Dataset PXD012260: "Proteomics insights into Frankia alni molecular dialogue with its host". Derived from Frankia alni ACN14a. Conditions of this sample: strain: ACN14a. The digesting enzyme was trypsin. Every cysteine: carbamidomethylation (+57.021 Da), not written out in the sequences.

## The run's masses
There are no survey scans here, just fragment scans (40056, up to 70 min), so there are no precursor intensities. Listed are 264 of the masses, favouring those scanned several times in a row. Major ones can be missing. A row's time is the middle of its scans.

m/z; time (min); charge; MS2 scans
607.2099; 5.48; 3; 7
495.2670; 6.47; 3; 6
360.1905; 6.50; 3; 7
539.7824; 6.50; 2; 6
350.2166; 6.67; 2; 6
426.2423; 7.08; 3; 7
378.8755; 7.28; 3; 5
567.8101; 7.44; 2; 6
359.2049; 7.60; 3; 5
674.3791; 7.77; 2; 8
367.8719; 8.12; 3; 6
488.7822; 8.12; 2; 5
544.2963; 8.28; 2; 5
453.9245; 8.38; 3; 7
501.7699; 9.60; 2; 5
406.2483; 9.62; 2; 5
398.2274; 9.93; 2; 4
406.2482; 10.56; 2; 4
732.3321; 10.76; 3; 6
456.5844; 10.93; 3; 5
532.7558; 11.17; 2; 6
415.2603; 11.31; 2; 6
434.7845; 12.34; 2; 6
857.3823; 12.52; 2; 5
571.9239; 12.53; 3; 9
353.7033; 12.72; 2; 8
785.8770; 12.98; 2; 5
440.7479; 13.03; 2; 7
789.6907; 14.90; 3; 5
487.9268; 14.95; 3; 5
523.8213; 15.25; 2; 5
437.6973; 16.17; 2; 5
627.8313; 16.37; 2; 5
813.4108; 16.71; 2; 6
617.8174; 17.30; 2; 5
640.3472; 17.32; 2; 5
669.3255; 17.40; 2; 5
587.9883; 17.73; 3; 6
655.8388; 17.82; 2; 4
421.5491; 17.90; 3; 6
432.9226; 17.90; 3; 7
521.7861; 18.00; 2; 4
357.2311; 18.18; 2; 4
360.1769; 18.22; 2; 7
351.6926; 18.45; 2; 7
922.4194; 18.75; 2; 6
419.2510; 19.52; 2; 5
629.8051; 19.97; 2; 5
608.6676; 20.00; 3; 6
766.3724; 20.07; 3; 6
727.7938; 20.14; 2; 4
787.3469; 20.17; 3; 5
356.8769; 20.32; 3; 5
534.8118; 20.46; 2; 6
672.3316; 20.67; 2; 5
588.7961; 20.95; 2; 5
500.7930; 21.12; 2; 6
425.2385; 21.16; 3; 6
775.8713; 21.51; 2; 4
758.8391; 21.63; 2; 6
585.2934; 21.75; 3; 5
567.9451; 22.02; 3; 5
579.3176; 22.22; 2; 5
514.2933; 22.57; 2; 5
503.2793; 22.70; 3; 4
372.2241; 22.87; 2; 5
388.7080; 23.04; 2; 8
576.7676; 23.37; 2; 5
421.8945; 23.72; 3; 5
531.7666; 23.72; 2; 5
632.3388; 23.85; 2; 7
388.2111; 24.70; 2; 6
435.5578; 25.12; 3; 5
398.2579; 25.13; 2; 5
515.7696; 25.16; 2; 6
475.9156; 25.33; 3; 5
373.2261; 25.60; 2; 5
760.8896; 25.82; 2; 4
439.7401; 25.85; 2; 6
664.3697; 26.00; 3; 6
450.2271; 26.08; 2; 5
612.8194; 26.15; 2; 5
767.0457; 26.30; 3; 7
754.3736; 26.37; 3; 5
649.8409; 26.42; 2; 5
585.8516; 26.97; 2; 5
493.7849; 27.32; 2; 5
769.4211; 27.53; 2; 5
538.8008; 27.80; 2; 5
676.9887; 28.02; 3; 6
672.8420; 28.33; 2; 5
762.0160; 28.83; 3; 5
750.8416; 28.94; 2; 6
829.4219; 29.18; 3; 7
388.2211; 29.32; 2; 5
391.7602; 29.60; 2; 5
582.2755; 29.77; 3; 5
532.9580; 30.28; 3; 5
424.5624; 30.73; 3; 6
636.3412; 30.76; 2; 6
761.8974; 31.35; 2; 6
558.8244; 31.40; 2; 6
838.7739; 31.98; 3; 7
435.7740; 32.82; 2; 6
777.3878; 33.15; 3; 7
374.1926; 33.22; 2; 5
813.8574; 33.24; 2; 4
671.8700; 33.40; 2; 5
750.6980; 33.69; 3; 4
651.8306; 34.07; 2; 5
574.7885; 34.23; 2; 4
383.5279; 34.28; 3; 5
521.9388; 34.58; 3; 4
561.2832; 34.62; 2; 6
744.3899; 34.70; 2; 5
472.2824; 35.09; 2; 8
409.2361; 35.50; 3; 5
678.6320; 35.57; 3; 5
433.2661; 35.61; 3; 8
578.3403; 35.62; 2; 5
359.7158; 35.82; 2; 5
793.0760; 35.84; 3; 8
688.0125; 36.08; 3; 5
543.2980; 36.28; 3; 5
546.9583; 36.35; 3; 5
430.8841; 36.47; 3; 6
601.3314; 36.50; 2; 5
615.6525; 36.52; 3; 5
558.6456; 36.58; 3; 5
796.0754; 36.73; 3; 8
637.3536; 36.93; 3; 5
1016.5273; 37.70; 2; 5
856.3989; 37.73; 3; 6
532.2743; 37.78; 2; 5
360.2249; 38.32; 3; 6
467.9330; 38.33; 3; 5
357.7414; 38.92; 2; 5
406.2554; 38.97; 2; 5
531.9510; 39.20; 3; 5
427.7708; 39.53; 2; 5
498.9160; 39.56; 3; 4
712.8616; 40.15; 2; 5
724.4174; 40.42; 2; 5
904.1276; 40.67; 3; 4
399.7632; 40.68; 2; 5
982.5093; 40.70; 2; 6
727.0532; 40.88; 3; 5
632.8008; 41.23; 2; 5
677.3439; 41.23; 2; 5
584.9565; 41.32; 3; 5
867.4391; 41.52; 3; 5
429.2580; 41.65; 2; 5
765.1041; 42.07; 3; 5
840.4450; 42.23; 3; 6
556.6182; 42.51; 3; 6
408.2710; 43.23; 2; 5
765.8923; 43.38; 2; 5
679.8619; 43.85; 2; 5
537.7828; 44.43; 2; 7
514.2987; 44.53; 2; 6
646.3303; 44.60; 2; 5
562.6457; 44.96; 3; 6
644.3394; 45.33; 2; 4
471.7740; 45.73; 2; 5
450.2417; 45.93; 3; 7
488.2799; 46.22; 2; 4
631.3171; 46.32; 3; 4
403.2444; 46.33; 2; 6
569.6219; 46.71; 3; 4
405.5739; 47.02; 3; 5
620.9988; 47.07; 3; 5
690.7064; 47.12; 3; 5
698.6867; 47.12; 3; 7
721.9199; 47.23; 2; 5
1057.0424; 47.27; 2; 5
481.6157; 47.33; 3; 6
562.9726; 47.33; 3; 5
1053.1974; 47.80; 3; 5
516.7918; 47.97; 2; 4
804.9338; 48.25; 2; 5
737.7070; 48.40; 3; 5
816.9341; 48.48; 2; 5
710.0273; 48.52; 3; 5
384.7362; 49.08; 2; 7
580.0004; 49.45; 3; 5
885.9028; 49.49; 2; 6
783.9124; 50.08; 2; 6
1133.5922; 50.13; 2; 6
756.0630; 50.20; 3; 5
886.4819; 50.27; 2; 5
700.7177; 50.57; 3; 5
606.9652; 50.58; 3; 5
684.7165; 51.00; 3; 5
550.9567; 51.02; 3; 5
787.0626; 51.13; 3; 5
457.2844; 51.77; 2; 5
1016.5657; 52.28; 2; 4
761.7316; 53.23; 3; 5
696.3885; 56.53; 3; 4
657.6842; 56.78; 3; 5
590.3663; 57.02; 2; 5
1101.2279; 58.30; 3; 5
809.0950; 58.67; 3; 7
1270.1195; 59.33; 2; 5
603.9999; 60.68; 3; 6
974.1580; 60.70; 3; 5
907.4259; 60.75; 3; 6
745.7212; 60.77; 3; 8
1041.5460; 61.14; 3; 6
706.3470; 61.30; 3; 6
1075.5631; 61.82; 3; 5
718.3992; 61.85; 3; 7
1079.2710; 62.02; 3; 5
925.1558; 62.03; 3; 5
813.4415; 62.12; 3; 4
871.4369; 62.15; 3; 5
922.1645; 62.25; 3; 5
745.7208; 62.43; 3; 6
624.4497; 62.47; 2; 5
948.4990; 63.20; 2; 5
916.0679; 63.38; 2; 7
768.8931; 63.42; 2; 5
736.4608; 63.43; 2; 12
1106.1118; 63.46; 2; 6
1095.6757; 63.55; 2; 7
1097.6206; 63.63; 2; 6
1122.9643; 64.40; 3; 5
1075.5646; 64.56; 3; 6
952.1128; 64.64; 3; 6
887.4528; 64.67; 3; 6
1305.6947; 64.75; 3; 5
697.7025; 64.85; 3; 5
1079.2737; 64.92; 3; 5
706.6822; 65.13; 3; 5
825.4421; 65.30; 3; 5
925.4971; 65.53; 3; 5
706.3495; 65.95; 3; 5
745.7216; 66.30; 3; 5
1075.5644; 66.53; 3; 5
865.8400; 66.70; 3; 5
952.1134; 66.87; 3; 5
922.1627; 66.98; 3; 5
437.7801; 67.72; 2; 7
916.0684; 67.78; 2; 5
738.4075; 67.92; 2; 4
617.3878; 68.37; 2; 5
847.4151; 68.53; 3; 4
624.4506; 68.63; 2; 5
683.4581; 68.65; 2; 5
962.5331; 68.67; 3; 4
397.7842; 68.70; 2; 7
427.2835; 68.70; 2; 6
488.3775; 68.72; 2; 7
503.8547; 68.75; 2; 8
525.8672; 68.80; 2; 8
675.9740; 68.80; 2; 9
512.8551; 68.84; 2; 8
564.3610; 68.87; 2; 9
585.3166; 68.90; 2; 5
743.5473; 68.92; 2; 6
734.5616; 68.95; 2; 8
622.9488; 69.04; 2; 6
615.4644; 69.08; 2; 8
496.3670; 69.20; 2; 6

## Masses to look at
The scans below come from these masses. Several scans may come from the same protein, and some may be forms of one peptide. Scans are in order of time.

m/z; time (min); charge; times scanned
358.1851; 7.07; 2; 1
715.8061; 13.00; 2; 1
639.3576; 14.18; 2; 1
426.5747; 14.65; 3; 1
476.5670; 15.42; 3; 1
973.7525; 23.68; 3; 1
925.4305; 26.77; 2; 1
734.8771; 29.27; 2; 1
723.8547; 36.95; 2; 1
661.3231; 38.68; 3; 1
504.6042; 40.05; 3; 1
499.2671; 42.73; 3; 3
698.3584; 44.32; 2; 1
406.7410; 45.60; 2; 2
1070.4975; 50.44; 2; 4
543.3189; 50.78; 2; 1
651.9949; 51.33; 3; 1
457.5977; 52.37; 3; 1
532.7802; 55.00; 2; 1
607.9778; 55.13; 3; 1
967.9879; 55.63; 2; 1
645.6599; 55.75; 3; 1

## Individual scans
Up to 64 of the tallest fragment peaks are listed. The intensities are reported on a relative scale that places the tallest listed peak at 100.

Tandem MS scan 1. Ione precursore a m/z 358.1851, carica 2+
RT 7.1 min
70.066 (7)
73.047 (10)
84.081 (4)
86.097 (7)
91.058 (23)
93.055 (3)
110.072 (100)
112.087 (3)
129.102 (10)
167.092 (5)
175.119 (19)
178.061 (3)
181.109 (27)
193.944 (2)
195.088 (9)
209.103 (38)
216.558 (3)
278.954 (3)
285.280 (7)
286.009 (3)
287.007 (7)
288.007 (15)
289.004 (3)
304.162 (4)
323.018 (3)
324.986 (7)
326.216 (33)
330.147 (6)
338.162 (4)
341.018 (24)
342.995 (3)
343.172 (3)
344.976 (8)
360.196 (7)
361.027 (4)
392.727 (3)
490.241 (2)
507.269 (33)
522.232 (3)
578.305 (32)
Candidates, best first: {"HAFGGAR": 0.98}
Protein: Transcriptional regulator (HTH-type) (FRAAL0027, Q0RUM9)
Marked peaks:
imm(H)	110.072
imm(R-NH3)	112.087
y1	175.119
a2	181.109
b2	209.103
b3-H2O	338.162
y4-NH3	343.172
y4	360.196
y5-NH3	490.241
y5	507.269
y6	578.305

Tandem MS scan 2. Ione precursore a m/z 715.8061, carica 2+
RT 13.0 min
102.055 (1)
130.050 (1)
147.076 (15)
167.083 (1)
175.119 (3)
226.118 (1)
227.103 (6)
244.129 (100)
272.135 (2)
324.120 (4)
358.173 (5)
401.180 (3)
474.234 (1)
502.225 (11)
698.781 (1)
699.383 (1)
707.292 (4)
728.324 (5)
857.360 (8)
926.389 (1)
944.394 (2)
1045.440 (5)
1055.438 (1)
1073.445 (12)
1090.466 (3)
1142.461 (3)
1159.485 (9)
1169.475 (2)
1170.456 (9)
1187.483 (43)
Candidates, best first: {"RDETPEESENPQ": 0.99}
Protein: Transcriptional regulatory protein TetR family (FRAAL0868, Q0RSC8)
Marked peaks:
imm(E)	102.055
y1-NH3	130.050
y1	147.076
y2-H2O	226.118
y2-NH3	227.103
y2	244.129
b2	272.135
y3	358.173
b3	401.180
a4	474.234
b4	502.225
prec-NH3^2+	707.292
b6	728.324
b7	857.360
b8-H2O	926.389
b8	944.394
a9	1045.440
b9-H2O	1055.438
b9	1073.445
y10-NH3	1142.461
y10	1159.485
b10-H2O	1169.475
b10-NH3	1170.456
b10	1187.483

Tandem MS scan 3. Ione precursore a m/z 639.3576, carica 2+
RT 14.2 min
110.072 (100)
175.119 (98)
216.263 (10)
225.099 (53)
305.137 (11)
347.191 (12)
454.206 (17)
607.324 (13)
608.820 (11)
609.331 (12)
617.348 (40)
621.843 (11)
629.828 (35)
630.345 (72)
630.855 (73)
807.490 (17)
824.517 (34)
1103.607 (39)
Candidates, best first: {"HSQTPPSVLRR": 0.90}
Protein: Dioxygenase component, beta subunit (FRAAL3401, Q0RKB3)
Marked peaks:
imm(H)	110.072
y1	175.119
b2	225.099
b4	454.206
prec-H2O^2+	630.345
prec-NH3^2+	630.855
y7-NH3	807.490
y7	824.517
b10	1103.607

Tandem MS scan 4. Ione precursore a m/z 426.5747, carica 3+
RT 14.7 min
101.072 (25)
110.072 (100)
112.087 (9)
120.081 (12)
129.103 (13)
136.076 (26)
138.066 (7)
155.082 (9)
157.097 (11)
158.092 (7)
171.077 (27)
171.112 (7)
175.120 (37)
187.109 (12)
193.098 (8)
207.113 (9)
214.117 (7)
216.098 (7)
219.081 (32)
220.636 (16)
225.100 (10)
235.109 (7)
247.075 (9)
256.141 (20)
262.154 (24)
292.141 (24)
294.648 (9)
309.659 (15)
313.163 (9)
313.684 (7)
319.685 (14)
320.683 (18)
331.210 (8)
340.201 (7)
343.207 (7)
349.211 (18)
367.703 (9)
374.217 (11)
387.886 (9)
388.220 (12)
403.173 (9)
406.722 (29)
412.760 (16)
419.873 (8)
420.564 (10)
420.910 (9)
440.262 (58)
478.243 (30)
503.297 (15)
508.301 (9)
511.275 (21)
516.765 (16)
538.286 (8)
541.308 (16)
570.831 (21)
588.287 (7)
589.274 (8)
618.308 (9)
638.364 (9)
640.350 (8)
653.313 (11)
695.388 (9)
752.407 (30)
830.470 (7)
Candidates, best first: {"HSQTPPSVLRR": 0.90}
Protein: Dioxygenase component, beta subunit (FRAAL3401, Q0RKB3)
Marked peaks:
imm(Q)	101.072
imm(H)	110.072
imm(R-NH3)	112.087
y1-NH3	158.092
y1	175.120
b2	225.100
y7^2+	412.760
prec-H2O^3+	420.564
y10^2+	570.831

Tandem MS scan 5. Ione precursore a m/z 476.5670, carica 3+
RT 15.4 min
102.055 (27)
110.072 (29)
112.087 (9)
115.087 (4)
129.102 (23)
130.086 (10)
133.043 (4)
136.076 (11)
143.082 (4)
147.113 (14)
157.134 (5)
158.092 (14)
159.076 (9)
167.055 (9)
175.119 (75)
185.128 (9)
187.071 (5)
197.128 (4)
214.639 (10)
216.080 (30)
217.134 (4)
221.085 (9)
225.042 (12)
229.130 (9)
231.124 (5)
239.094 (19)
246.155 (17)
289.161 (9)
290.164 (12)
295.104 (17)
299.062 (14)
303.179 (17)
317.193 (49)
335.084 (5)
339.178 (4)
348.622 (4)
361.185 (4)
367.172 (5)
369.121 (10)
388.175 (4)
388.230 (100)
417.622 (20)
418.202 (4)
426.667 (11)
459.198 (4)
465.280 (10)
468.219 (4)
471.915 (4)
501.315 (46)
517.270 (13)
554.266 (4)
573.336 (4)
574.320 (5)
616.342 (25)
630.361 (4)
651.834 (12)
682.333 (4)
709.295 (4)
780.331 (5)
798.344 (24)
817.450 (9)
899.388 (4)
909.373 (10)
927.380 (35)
Candidates, best first: {"TGAHTTDGGELAAAR": 0.99}
Protein: Winged helix DNA-binding domain-containing protein (FRAAL1614, Q0RQA7)
Marked peaks:
imm(E)	102.055
imm(H)	110.072
imm(R-NH3)	112.087
AA-CO internal	115.087
AA internal	143.082
LA-CO internal	157.134
y1-NH3	158.092
b2	159.076
y1	175.119
LA internal	185.128
GE internal	187.071
y2-NH3	229.130
y2	246.155
y3	317.193
a4	339.178
b4	367.172
y4	388.230
b5	468.219
y5	501.315
y6	630.361
b9-H2O	780.331
b9	798.344
a10	899.388
b10-H2O	909.373
b10	927.380

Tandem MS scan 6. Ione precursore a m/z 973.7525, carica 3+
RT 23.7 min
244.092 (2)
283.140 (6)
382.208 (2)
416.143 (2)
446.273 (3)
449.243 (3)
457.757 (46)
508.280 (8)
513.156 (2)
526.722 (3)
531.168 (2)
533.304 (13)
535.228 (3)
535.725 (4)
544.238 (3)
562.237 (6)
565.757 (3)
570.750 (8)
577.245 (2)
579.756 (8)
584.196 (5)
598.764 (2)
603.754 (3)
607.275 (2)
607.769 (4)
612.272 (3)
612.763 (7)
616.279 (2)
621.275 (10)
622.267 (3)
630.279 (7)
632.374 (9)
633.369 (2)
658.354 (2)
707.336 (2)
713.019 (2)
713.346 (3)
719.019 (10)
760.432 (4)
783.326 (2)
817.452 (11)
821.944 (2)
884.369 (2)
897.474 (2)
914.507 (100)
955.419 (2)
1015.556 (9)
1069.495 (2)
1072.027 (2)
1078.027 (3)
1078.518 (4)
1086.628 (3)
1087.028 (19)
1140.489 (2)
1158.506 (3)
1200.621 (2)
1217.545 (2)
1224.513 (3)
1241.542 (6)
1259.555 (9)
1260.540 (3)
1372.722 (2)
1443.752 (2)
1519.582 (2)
Candidates, best first: unknown

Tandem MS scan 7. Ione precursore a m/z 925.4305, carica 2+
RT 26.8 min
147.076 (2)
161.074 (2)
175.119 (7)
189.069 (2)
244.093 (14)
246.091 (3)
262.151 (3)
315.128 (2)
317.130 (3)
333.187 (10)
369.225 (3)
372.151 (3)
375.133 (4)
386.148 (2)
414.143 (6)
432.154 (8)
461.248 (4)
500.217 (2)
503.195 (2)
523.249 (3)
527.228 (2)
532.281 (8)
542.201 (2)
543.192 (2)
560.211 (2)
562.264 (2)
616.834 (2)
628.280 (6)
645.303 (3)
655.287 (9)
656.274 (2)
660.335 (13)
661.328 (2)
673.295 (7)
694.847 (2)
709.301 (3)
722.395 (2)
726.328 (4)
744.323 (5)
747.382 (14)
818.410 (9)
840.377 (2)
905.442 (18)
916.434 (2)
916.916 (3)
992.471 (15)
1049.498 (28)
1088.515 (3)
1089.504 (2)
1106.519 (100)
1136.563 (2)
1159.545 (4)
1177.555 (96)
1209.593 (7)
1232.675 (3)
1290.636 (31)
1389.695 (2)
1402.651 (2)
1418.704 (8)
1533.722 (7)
Candidates, best first: {"GMGADQLAGGSSASGAAQASR": 0.99}
Protein: N-acetylmuramoyl-L-alanine amidase (Autolysin) (FRAAL6657, Q0RBA6)
Marked peaks:
a2	161.074
y1	175.119
b2	189.069
DQ internal	244.093
b3	246.091
y2	262.151
ADQ internal	315.128
b4	317.130
y3	333.187
GADQ internal	372.151
MGAD internal	375.133
b5-H2O	414.143
b5	432.154
y4	461.248
y5	532.281
b6-H2O	542.201
b6-NH3	543.192
b6	560.211
a7	645.303
b7-H2O	655.287
b7-NH3	656.274
y7	660.335
b7	673.295
b8-H2O	726.328
y8	747.382
y9	818.410
y10	905.442
prec-NH3^2+	916.916
y11	992.471
y12	1049.498
y13-H2O	1088.515
y13	1106.519
y14-H2O	1159.545
y14	1177.555
y15	1290.636
y16	1418.704
y17	1533.722

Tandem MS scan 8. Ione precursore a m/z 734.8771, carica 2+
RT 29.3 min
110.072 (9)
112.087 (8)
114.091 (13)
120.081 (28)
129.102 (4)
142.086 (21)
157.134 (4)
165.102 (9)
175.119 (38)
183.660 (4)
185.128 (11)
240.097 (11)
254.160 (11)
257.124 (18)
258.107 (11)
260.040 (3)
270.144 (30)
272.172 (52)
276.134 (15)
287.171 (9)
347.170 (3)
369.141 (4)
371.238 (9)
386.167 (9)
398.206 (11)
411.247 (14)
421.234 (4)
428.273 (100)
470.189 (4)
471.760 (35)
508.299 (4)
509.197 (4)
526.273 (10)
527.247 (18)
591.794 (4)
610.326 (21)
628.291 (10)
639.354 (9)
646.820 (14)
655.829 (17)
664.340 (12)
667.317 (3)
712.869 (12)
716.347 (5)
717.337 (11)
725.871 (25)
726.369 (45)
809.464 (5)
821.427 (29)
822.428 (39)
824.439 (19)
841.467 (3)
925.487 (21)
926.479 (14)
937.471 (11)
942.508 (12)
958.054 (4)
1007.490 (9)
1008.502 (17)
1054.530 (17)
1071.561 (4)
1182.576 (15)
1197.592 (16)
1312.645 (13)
Candidates, best first: {"[Acetyl]-VQQETGQLDRPR": 0.99}
Protein: Transcriptional regulator (HTH-type) (FRAAL0027, Q0RUM9)
Marked peaks:
imm(R-NH3)	112.087
a1	114.091
b1	142.086
y1	175.119
QE-H2O internal	240.097
y2-H2O	254.160
QQ internal	257.124
QE internal	258.107
b2	270.144
y2	272.172
QQE internal	386.167
b3	398.206
y3-NH3	411.247
y7^2+	421.234
y3	428.273
y8^2+	471.760
y4-NH3	526.273
b4	527.247
y10-NH3^2+	591.794
b5	628.291
y5-NH3	639.354
y11-NH3^2+	655.829
y11^2+	664.340
prec-H2O^2+	725.871
prec-NH3^2+	726.369
y7-NH3	824.439
y7	841.467
y8-NH3	925.487
y8	942.508
y9-NH3	1054.530
y9	1071.561
y10-NH3	1182.576
b10	1197.592
Apparently also in the isolation window: LAFQADPSEHPVR [z=2] - b2 185.128, y3 371.238, y4 508.299, y7 821.427, y9 1007.490

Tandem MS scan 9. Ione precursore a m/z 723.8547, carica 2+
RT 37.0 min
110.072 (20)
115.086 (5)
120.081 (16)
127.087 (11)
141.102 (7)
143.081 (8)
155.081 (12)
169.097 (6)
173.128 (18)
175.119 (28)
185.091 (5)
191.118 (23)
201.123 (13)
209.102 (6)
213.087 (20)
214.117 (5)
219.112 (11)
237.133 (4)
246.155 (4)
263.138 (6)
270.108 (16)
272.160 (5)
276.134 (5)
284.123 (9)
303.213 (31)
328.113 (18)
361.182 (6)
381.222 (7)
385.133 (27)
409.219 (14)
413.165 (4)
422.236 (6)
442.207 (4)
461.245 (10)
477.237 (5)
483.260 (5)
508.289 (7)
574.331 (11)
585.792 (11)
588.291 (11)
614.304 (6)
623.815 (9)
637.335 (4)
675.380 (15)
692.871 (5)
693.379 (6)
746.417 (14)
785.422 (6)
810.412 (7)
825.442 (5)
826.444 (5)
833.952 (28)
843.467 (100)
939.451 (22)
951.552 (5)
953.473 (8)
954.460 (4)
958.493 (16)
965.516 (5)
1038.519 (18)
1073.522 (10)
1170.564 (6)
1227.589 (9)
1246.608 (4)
Candidates, best first: {"AFGPDDPATLNTAR at M+1": 0.99}
Protein: Uncharacterized protein (FRAAL0241, Q0RU26)
Marked peaks:
imm(F)	120.081
GP-CO internal	127.087
PA-CO internal	141.102
GP internal	155.081
PA internal	169.097
y1	175.119
PD-CO internal	185.091
a2	191.118
PD internal	213.087
b2	219.112
y2	246.155
GPD internal	270.108
b3	276.134
DPA internal	284.123
PDD internal	328.113
GPDD internal	385.133
y8^2+	422.236
y4	461.245
y5	574.331
y11^2+	585.792
y12^2+	614.304
y6	675.380
y7	746.417
y8-H2O	825.442
y8-NH3	826.444
y8	843.467
y9	958.493
y10	1073.522
y11	1170.564
y12	1227.589

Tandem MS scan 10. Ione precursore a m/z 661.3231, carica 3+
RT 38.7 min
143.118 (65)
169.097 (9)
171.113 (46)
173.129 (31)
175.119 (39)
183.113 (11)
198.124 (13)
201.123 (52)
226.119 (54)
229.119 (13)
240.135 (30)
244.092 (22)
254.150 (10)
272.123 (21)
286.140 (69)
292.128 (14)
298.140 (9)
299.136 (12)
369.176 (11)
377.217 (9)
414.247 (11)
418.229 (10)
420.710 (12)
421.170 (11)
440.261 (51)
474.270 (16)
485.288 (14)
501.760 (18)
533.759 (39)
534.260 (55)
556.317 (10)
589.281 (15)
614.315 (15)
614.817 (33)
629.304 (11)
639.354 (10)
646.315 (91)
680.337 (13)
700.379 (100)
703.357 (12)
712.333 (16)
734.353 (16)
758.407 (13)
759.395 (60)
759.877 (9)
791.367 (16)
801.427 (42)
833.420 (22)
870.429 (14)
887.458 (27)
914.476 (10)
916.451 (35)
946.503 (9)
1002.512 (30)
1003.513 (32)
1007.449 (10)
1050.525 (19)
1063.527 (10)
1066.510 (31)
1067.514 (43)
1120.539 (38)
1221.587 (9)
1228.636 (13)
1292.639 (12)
Candidates, best first: unknown

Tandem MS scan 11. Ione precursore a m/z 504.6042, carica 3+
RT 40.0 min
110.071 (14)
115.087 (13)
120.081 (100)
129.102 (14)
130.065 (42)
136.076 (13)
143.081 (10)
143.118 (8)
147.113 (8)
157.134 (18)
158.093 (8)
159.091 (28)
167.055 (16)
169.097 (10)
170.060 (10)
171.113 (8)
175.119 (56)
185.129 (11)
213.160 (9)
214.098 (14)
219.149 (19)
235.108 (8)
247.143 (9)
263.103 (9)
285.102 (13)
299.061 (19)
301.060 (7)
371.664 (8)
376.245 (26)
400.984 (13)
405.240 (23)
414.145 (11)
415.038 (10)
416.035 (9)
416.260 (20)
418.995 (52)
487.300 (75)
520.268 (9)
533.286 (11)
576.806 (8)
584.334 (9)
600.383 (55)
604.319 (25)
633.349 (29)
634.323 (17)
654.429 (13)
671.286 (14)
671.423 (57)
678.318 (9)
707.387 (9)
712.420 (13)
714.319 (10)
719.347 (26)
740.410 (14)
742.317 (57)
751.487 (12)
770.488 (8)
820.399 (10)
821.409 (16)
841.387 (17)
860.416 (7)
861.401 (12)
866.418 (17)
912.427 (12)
Candidates, best first: {"M[Oxidation]HELSGAVALAQLR": 0.99}
Protein: L-alanine:N-amidino-3-keto-scyllo-inosamine aminotransferase (FRAAL4640, Q0RGV4)
Marked peaks:
imm(H)	110.071
y1-NH3	158.093
y1	175.119
b2	285.102
b7^2+	371.664
b3	414.145
y3	416.260
y4	487.300
y5	600.383
b6	671.286
y6	671.423
b7-CH4SO	678.318
b7	742.317
y7	770.488
b8	841.387
b9	912.427

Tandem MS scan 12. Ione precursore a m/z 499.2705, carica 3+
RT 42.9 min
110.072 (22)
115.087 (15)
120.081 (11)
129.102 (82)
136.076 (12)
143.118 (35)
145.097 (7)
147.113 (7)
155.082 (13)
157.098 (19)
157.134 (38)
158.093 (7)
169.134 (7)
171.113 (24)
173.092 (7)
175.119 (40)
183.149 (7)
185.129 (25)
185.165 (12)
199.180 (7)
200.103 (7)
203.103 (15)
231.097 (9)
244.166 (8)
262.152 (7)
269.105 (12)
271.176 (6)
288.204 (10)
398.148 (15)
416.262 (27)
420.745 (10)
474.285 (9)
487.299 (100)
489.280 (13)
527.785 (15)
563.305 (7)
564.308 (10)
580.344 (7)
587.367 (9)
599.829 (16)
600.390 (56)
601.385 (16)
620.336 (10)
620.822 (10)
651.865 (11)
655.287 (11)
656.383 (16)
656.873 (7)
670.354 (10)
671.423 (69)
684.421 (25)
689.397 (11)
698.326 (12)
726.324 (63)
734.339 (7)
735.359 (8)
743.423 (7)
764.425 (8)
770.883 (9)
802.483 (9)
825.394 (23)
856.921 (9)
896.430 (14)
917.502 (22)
Relative to scan 11, this peptide measures about 16.00 Da lighter. The peaks in common include that scan's y1, y3, y4 and y6. Shifted by that mass: that scan's b2 to 269.105, b3 to 398.148, b6 to 655.287, b7 to 726.324, b8 to 825.394.
Candidates, best first: {"MHELSGAVALAQLR": 0.90}
Protein: L-alanine:N-amidino-3-keto-scyllo-inosamine aminotransferase (FRAAL4640, Q0RGV4)
Marked peaks:
imm(H)	110.072
AV-CO internal	143.118
AL-CO internal	157.134
y1-NH3	158.093
AV internal	171.113
y1	175.119
AL internal	185.129
AQ internal	200.103
b2	269.105
y2-NH3	271.176
y2	288.204
b3	398.148
y3	416.262
y4	487.299
b6	655.287
y6	671.423
a7	698.326
b7	726.324
b8	825.394
b9	896.430
Apparently also in the isolation window: GVVDAHDLSLNISR [z=3] - b2 157.098, y2 262.152, y4 489.280, y6 689.397, y7 802.483, y8 917.502

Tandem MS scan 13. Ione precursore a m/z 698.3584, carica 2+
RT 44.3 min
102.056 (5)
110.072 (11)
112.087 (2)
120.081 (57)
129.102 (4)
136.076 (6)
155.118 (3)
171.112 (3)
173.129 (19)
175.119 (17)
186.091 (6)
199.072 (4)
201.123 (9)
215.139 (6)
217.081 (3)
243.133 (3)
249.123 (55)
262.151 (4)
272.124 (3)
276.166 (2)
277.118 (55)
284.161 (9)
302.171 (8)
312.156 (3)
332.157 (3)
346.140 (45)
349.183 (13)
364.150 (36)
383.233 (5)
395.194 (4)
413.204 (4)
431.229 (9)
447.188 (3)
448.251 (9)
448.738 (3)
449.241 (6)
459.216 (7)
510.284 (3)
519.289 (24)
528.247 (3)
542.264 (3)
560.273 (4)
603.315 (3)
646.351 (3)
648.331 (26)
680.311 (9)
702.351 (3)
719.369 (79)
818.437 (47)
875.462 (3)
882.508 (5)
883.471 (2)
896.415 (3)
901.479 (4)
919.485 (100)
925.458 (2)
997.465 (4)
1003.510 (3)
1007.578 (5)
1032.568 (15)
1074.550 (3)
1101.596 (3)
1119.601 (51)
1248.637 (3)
Candidates, best first: {"FESITVAEAVSSR": 0.99}
Protein: L-alanine:N-amidino-3-keto-scyllo-inosamine aminotransferase (FRAAL4640, Q0RGV4)
Marked peaks:
imm(E)	102.056
imm(R-NH3)	112.087
imm(F)	120.081
VA internal	171.112
SI-CO internal	173.129
y1	175.119
ES-H2O internal	199.072
SI internal	201.123
IT internal	215.139
ES internal	217.081
a2	249.123
y2	262.151
AEA internal	272.124
b2	277.118
SIT-H2O internal	284.161
SIT internal	302.171
y3-NH3	332.157
b3-H2O	346.140
y3	349.183
b3	364.150
y4-NH3	431.229
y4	448.251
y5	519.289
b5-H2O	560.273
y6	648.331
y7	719.369
y8	818.437
y9-H2O	901.479
y9	919.485
y10	1032.568
y11-H2O	1101.596
y11	1119.601
y12	1248.637

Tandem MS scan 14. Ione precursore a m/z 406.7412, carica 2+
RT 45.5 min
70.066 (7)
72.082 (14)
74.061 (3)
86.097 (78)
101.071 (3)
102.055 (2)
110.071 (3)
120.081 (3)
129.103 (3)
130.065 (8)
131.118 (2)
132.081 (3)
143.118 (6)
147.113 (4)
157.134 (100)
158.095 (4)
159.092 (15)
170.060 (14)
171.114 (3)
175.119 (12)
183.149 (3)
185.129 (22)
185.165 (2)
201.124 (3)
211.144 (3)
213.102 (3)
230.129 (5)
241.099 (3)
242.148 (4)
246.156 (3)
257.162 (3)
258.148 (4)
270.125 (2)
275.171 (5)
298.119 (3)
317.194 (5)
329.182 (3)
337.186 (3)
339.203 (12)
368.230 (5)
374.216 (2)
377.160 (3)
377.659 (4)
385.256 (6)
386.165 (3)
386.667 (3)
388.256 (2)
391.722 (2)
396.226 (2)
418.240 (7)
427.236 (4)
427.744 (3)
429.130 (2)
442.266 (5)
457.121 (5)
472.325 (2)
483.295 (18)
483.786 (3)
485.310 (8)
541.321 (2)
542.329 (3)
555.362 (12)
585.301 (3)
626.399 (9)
Candidates, best first: {"WAGLPLR": 0.80, "WAGIPLR": 0.15}
Mass alone cannot separate the I and L versions.
Protein: Winged helix DNA-binding domain-containing protein (FRAAL1614, Q0RQA7)
Marked peaks (best match):
imm(P)	70.066
imm(L/I)	86.097
y1-NH3	158.095
imm(W)	159.092
y1	175.119
a2	230.129
AGL internal	242.148
AGLP internal	339.203
y3-NH3	368.230
y3	385.256
y5	555.362
y6	626.399

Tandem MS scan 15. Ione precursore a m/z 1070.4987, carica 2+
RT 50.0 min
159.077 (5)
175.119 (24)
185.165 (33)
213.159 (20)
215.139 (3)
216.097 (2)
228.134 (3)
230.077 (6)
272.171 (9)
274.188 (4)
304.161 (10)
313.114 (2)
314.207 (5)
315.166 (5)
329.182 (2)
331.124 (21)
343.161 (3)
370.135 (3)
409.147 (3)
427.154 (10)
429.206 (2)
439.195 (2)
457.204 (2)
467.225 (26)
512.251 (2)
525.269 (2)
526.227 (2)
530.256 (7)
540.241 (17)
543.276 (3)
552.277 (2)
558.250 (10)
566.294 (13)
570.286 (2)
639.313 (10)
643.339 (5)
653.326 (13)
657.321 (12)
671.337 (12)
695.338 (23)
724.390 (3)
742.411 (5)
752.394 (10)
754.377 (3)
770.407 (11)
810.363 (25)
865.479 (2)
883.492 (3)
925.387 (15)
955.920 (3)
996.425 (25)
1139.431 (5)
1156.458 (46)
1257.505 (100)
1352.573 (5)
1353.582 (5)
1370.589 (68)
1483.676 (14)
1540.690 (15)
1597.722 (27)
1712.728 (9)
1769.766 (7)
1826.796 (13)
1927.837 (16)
Candidates, best first: {"VITGGDGGLLTCADDEVYER": 0.99}
Protein: L-alanine:N-amidino-3-keto-scyllo-inosamine aminotransferase (FRAAL4640, Q0RGV4)
Marked peaks:
TG internal	159.077
y1	175.119
a2	185.165
b2	213.159
IT internal	215.139
TGG internal	216.097
GGL internal	228.134
GGD internal	230.077
y2	304.161
b3	314.207
ITGG internal	329.182
TGGD internal	331.124
DGGL internal	343.161
y3	467.225
b6-H2O	525.269
b6	543.276
y4	566.294
b8-H2O	639.313
b8	657.321
y5	695.338
a9	742.411
b9-H2O	752.394
b9	770.407
y6	810.363
b10-H2O	865.479
b10	883.492
y7	925.387
y8	996.425
y9-NH3	1139.431
y9	1156.458
y10	1257.505
y11-H2O	1352.573
y11-H2O M+1	1353.582
y11	1370.589
y12	1483.676
y13	1540.690
y14	1597.722
y15	1712.728
y16	1769.766
y17	1826.796
y18	1927.837

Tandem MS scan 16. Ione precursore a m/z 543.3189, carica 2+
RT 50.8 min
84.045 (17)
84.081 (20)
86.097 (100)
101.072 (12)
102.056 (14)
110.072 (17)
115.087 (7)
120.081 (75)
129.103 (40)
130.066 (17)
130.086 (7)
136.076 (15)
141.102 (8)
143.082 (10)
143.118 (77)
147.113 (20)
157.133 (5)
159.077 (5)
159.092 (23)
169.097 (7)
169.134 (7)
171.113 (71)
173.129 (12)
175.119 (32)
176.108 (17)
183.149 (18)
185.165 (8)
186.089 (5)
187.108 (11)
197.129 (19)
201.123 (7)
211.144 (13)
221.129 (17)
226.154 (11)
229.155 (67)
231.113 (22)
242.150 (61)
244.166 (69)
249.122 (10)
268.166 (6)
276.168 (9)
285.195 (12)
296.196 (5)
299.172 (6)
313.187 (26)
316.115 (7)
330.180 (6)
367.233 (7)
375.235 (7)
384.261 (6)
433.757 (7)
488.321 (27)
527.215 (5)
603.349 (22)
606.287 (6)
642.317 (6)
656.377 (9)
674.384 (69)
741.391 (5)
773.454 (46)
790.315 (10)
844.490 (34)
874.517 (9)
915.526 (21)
Candidates, best first: {"GLAAVADLVTR": 0.99}
Protein: Winged helix DNA-binding domain-containing protein (FRAAL1614, Q0RQA7)
Marked peaks:
imm(L/I)	86.097
AA-CO internal	115.087
AA internal	143.082
a2	143.118
b2	171.113
VT-CO internal	173.129
y1	175.119
VT internal	201.123
b3	242.150
y2	276.168
a4	285.195
b4	313.187
y3	375.235
y4	488.321
y5	603.349
y6-H2O	656.377
y6	674.384
y7	773.454
y8	844.490
y9	915.526

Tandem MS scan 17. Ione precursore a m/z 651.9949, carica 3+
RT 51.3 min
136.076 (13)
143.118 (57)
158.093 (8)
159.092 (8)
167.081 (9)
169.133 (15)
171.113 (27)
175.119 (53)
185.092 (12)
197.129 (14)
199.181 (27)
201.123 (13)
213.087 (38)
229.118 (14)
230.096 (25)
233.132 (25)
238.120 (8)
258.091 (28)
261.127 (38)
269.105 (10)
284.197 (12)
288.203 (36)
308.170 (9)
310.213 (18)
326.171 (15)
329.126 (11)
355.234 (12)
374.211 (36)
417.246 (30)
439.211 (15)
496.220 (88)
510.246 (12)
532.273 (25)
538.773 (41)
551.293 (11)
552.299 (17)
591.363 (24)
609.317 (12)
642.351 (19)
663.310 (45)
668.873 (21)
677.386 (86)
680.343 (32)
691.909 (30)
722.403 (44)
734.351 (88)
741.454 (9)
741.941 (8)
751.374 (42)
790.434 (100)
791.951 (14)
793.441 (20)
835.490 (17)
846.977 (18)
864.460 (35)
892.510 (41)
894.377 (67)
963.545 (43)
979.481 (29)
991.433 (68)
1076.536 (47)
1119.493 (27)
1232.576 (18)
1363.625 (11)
Candidates, best first: {"AVIAVHMLGAPCAMDELR": 0.99}
Protein: L-alanine:N-amidino-3-keto-scyllo-inosamine aminotransferase (FRAAL4640, Q0RGV4)
Marked peaks:
a2	143.118
y1-NH3	158.093
b2	171.113
y1	175.119
PC-CO internal	230.096
PC internal	258.091
HM internal	269.105
b3	284.197
y2	288.203
AVH internal	308.170
APC internal	329.126
b4	355.234
y3	417.246
AVHM internal	439.211
y8^2+	496.220
y4	532.273
b6	591.363
y5	663.310
b7	722.403
y6	734.351
b8	835.490
b9	892.510
y7	894.377
b10	963.545
y8	991.433
y10	1119.493
y11	1232.576
y12	1363.625

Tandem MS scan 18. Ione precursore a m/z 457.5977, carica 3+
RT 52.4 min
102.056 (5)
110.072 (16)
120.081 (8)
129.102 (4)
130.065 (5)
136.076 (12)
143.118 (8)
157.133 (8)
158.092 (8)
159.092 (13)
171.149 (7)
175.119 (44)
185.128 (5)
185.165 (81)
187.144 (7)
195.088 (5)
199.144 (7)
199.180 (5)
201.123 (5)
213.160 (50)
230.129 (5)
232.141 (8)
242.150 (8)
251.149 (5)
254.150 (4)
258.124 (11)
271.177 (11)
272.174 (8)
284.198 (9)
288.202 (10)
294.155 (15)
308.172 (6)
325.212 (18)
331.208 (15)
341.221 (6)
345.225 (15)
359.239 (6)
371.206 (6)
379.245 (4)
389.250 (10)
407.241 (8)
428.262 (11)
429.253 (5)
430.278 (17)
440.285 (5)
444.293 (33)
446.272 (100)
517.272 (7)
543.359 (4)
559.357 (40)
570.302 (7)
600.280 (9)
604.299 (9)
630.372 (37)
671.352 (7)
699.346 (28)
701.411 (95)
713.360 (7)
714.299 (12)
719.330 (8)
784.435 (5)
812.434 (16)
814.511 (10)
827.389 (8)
Candidates, best first: {"VGHLYELLGTLR": 0.99}
Protein: HTH-type transcriptional regulator (FRAAL1892, Q0RPI9)
Marked peaks:
imm(E)	102.056
imm(H)	110.072
a2	129.102
imm(Y)	136.076
y1-NH3	158.092
y1	175.119
y2-NH3	271.177
y2	288.202
b3	294.155
GHL internal	308.172
a4	379.245
y3	389.250
b4	407.241
y4-H2O	428.262
y4	446.272
y5	559.357
b5	570.302
a6	671.352
b6	699.346
a7	784.435
b7	812.434
Apparently also in the isolation window: VLAWIVGR [z=2] - b2 213.160, y2 232.141, b3 284.198, y3 331.208, y4 444.293, y5 630.372, y6 701.411

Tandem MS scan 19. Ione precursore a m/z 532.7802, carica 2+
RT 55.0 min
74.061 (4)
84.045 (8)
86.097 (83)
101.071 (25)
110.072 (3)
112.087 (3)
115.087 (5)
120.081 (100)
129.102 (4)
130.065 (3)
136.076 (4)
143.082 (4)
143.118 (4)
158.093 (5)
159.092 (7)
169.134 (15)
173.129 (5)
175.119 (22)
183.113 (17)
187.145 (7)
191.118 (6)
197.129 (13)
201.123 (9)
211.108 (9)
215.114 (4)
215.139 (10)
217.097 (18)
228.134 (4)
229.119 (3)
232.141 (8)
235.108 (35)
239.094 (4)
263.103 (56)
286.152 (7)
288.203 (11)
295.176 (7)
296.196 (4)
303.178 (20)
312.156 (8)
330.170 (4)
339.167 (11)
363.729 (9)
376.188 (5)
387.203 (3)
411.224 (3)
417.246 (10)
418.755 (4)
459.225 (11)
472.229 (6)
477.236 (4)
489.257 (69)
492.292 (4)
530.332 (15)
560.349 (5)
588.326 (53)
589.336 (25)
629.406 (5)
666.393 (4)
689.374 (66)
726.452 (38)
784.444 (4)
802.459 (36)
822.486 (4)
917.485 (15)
Candidates, best first: {"FDLTVWAGR": 0.99}
Protein: Dioxygenase component, beta subunit (FRAAL3401, Q0RKB3)
Marked peaks:
imm(T)	74.061
imm(L/I)	86.097
imm(R-NH3)	112.087
imm(F)	120.081
y1-NH3	158.093
imm(W)	159.092
TV-CO internal	173.129
y1	175.119
TV-H2O internal	183.113
LT-CO internal	187.145
LT-H2O internal	197.129
TV internal	201.123
y2-NH3	215.114
LT internal	215.139
DL internal	229.119
y2	232.141
a2	235.108
b2	263.103
y3-NH3	286.152
y3	303.178
b3	376.188
TVW internal	387.203
b4-H2O	459.225
y4-NH3	472.229
b4	477.236
y4	489.257
y5	588.326
y6	689.374
y7-H2O	784.444
y7	802.459
y8	917.485

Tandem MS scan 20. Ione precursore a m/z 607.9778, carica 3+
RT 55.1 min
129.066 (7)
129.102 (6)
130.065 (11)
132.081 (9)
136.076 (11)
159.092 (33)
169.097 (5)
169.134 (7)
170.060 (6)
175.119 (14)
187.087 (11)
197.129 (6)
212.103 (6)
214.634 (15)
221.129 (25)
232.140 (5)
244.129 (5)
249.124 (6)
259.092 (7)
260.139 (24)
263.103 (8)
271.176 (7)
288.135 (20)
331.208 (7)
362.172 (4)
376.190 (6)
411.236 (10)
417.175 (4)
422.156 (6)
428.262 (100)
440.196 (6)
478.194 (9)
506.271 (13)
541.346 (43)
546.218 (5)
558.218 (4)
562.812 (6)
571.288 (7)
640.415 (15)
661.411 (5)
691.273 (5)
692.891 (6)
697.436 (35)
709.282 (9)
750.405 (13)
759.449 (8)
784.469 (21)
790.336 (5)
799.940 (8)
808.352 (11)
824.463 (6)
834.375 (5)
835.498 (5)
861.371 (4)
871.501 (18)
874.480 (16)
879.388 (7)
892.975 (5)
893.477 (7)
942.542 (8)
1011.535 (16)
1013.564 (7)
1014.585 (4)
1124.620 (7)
Candidates, best first: no peptide assigned

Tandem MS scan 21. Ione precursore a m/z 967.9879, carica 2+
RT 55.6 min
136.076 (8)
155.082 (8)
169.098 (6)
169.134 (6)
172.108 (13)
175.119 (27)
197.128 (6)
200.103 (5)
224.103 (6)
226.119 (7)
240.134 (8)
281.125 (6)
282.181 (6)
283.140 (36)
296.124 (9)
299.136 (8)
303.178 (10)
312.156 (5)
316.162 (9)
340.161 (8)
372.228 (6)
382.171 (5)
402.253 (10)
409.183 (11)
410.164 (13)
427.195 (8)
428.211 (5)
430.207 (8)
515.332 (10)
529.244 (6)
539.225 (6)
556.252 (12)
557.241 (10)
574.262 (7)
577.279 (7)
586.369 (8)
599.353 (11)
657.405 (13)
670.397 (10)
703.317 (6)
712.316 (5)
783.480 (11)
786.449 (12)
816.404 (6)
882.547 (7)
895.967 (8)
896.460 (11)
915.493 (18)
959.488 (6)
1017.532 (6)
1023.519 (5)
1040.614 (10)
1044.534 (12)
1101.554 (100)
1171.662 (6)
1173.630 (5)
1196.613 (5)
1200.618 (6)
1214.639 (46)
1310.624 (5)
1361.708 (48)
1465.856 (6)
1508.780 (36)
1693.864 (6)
Candidates, best first: {"SGPGQFFLGEEEAALVQR": 0.99}
Protein: L-alanine:N-amidino-3-keto-scyllo-inosamine aminotransferase (FRAAL4640, Q0RGV4)
Marked peaks:
GP internal	155.082
y1	175.119
b3-H2O	224.103
b4-H2O	281.125
PGQ internal	283.140
b4	299.136
y2	303.178
GPGQ internal	340.161
b5-H2O	409.183
b5-NH3	410.164
b5	427.195
PGQF internal	430.207
y4	515.332
b6-H2O	556.252
b6-NH3	557.241
b6	574.262
PGQFF internal	577.279
y5	586.369
y6	657.405
b7-H2O	703.317
y7	786.449
b8-H2O	816.404
y16^2+	895.967
y8	915.493
y9	1044.534
y10	1101.554
y11	1214.639
y12	1361.708
y13	1508.780
y15	1693.864

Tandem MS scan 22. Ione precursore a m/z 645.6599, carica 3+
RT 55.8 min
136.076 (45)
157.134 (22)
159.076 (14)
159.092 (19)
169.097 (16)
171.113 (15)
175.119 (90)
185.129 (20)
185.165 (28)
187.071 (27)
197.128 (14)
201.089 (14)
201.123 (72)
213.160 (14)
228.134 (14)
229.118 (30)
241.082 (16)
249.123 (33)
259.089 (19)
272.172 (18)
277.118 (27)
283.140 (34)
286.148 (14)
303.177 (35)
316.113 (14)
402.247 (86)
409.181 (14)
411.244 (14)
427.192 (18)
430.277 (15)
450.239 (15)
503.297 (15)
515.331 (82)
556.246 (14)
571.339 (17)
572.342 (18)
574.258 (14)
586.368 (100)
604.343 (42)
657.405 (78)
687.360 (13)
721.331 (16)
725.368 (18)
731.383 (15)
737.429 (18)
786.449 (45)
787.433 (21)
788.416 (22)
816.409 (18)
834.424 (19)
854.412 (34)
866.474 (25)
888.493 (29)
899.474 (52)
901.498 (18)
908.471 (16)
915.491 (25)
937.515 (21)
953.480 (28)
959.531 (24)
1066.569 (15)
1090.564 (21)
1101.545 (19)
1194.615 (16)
Same neutral mass as scan 21, at another charge and at about the same time. The peaks in common include scan 21's y1, y2, y4, y5, y6, y7, y8 and y10.
Candidates, best first: {"SGPGQFFLGEEEAALVQR": 0.99}
Protein: L-alanine:N-amidino-3-keto-scyllo-inosamine aminotransferase (FRAAL4640, Q0RGV4)
Marked peaks:
y1	175.119
PGQ internal	283.140
y2-NH3	286.148
y2	303.177
GEE internal	316.113
y3	402.247
b5-H2O	409.181
b5	427.192
y4	515.331
b6-H2O	556.246
b6	574.258
y5	586.368
y6	657.405
b7	721.331
y7	786.449
b8-H2O	816.409
y8	915.491
y10	1101.545

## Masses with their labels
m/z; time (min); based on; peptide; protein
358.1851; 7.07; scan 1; HAFGGAR; Transcriptional regulator (HTH-type) (Q0RUM9)
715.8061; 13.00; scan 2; RDETPEESENPQ; Transcriptional regulatory protein TetR family (Q0RSC8)
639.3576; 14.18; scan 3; HSQTPPSVLRR; Dioxygenase component, beta subunit (Q0RKB3)
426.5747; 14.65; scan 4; HSQTPPSVLRR; Dioxygenase component, beta subunit (Q0RKB3)
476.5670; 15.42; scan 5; TGAHTTDGGELAAAR; Winged helix DNA-binding domain-containing protein (Q0RQA7)
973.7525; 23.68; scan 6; unknown; -
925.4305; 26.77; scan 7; GMGADQLAGGSSASGAAQASR; N-acetylmuramoyl-L-alanine amidase (Autolysin) (Q0RBA6)
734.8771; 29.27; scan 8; [Acetyl]-VQQETGQLDRPR; Transcriptional regulator (HTH-type) (Q0RUM9)
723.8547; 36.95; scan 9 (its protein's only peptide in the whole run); AFGPDDPATLNTAR at M+1; Uncharacterized protein (Q0RU26) (rests on one peptide)
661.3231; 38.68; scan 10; unknown; -
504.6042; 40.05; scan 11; M[Oxidation]HELSGAVALAQLR; L-alanine:N-amidino-3-keto-scyllo-inosamine aminotransferase (Q0RGV4)
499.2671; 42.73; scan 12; MHELSGAVALAQLR; L-alanine:N-amidino-3-keto-scyllo-inosamine aminotransferase (Q0RGV4)
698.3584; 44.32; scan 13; FESITVAEAVSSR; L-alanine:N-amidino-3-keto-scyllo-inosamine aminotransferase (Q0RGV4)
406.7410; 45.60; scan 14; WAGLPLR (I or L uncertain); Winged helix DNA-binding domain-containing protein (Q0RQA7)
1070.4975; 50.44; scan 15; VITGGDGGLLTCADDEVYER; L-alanine:N-amidino-3-keto-scyllo-inosamine aminotransferase (Q0RGV4)
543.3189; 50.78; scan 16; GLAAVADLVTR; Winged helix DNA-binding domain-containing protein (Q0RQA7)
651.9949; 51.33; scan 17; AVIAVHMLGAPCAMDELR; L-alanine:N-amidino-3-keto-scyllo-inosamine aminotransferase (Q0RGV4)
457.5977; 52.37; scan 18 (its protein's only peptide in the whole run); VGHLYELLGTLR; HTH-type transcriptional regulator (Q0RPI9) (rests on one peptide)
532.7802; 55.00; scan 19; FDLTVWAGR; Dioxygenase component, beta subunit (Q0RKB3)
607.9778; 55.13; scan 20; unknown; -
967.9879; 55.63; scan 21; SGPGQFFLGEEEAALVQR; L-alanine:N-amidino-3-keto-scyllo-inosamine aminotransferase (Q0RGV4)
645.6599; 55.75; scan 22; SGPGQFFLGEEEAALVQR; L-alanine:N-amidino-3-keto-scyllo-inosamine aminotransferase (Q0RGV4)

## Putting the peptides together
- Scans 1 and 8: 2 peptides of Transcriptional regulator (HTH-type) (FRAAL0027, Q0RUM9). These scans cover residues 2-13 and 174-180 of its 212 residues.
- Scans 3, 4 and 19: 2 peptides of Dioxygenase component, beta subunit (FRAAL3401, Q0RKB3). These scans cover residues 93-103 and 131-139 of its 174 residues.
- Scans 5, 14 and 16: 3 peptides of Winged helix DNA-binding domain-containing protein (FRAAL1614, Q0RQA7). These scans cover residues 2-16, 226-232 and 237-247 of its 355 residues.
- Scans 11, 12, 13, 15, 17, 21 and 22: 5 peptides of L-alanine:N-amidino-3-keto-scyllo-inosamine aminotransferase (FRAAL4640, Q0RGV4). These scans cover residues 2-19, 130-147, 190-209, 238-251 and 297-309 of its 420 residues.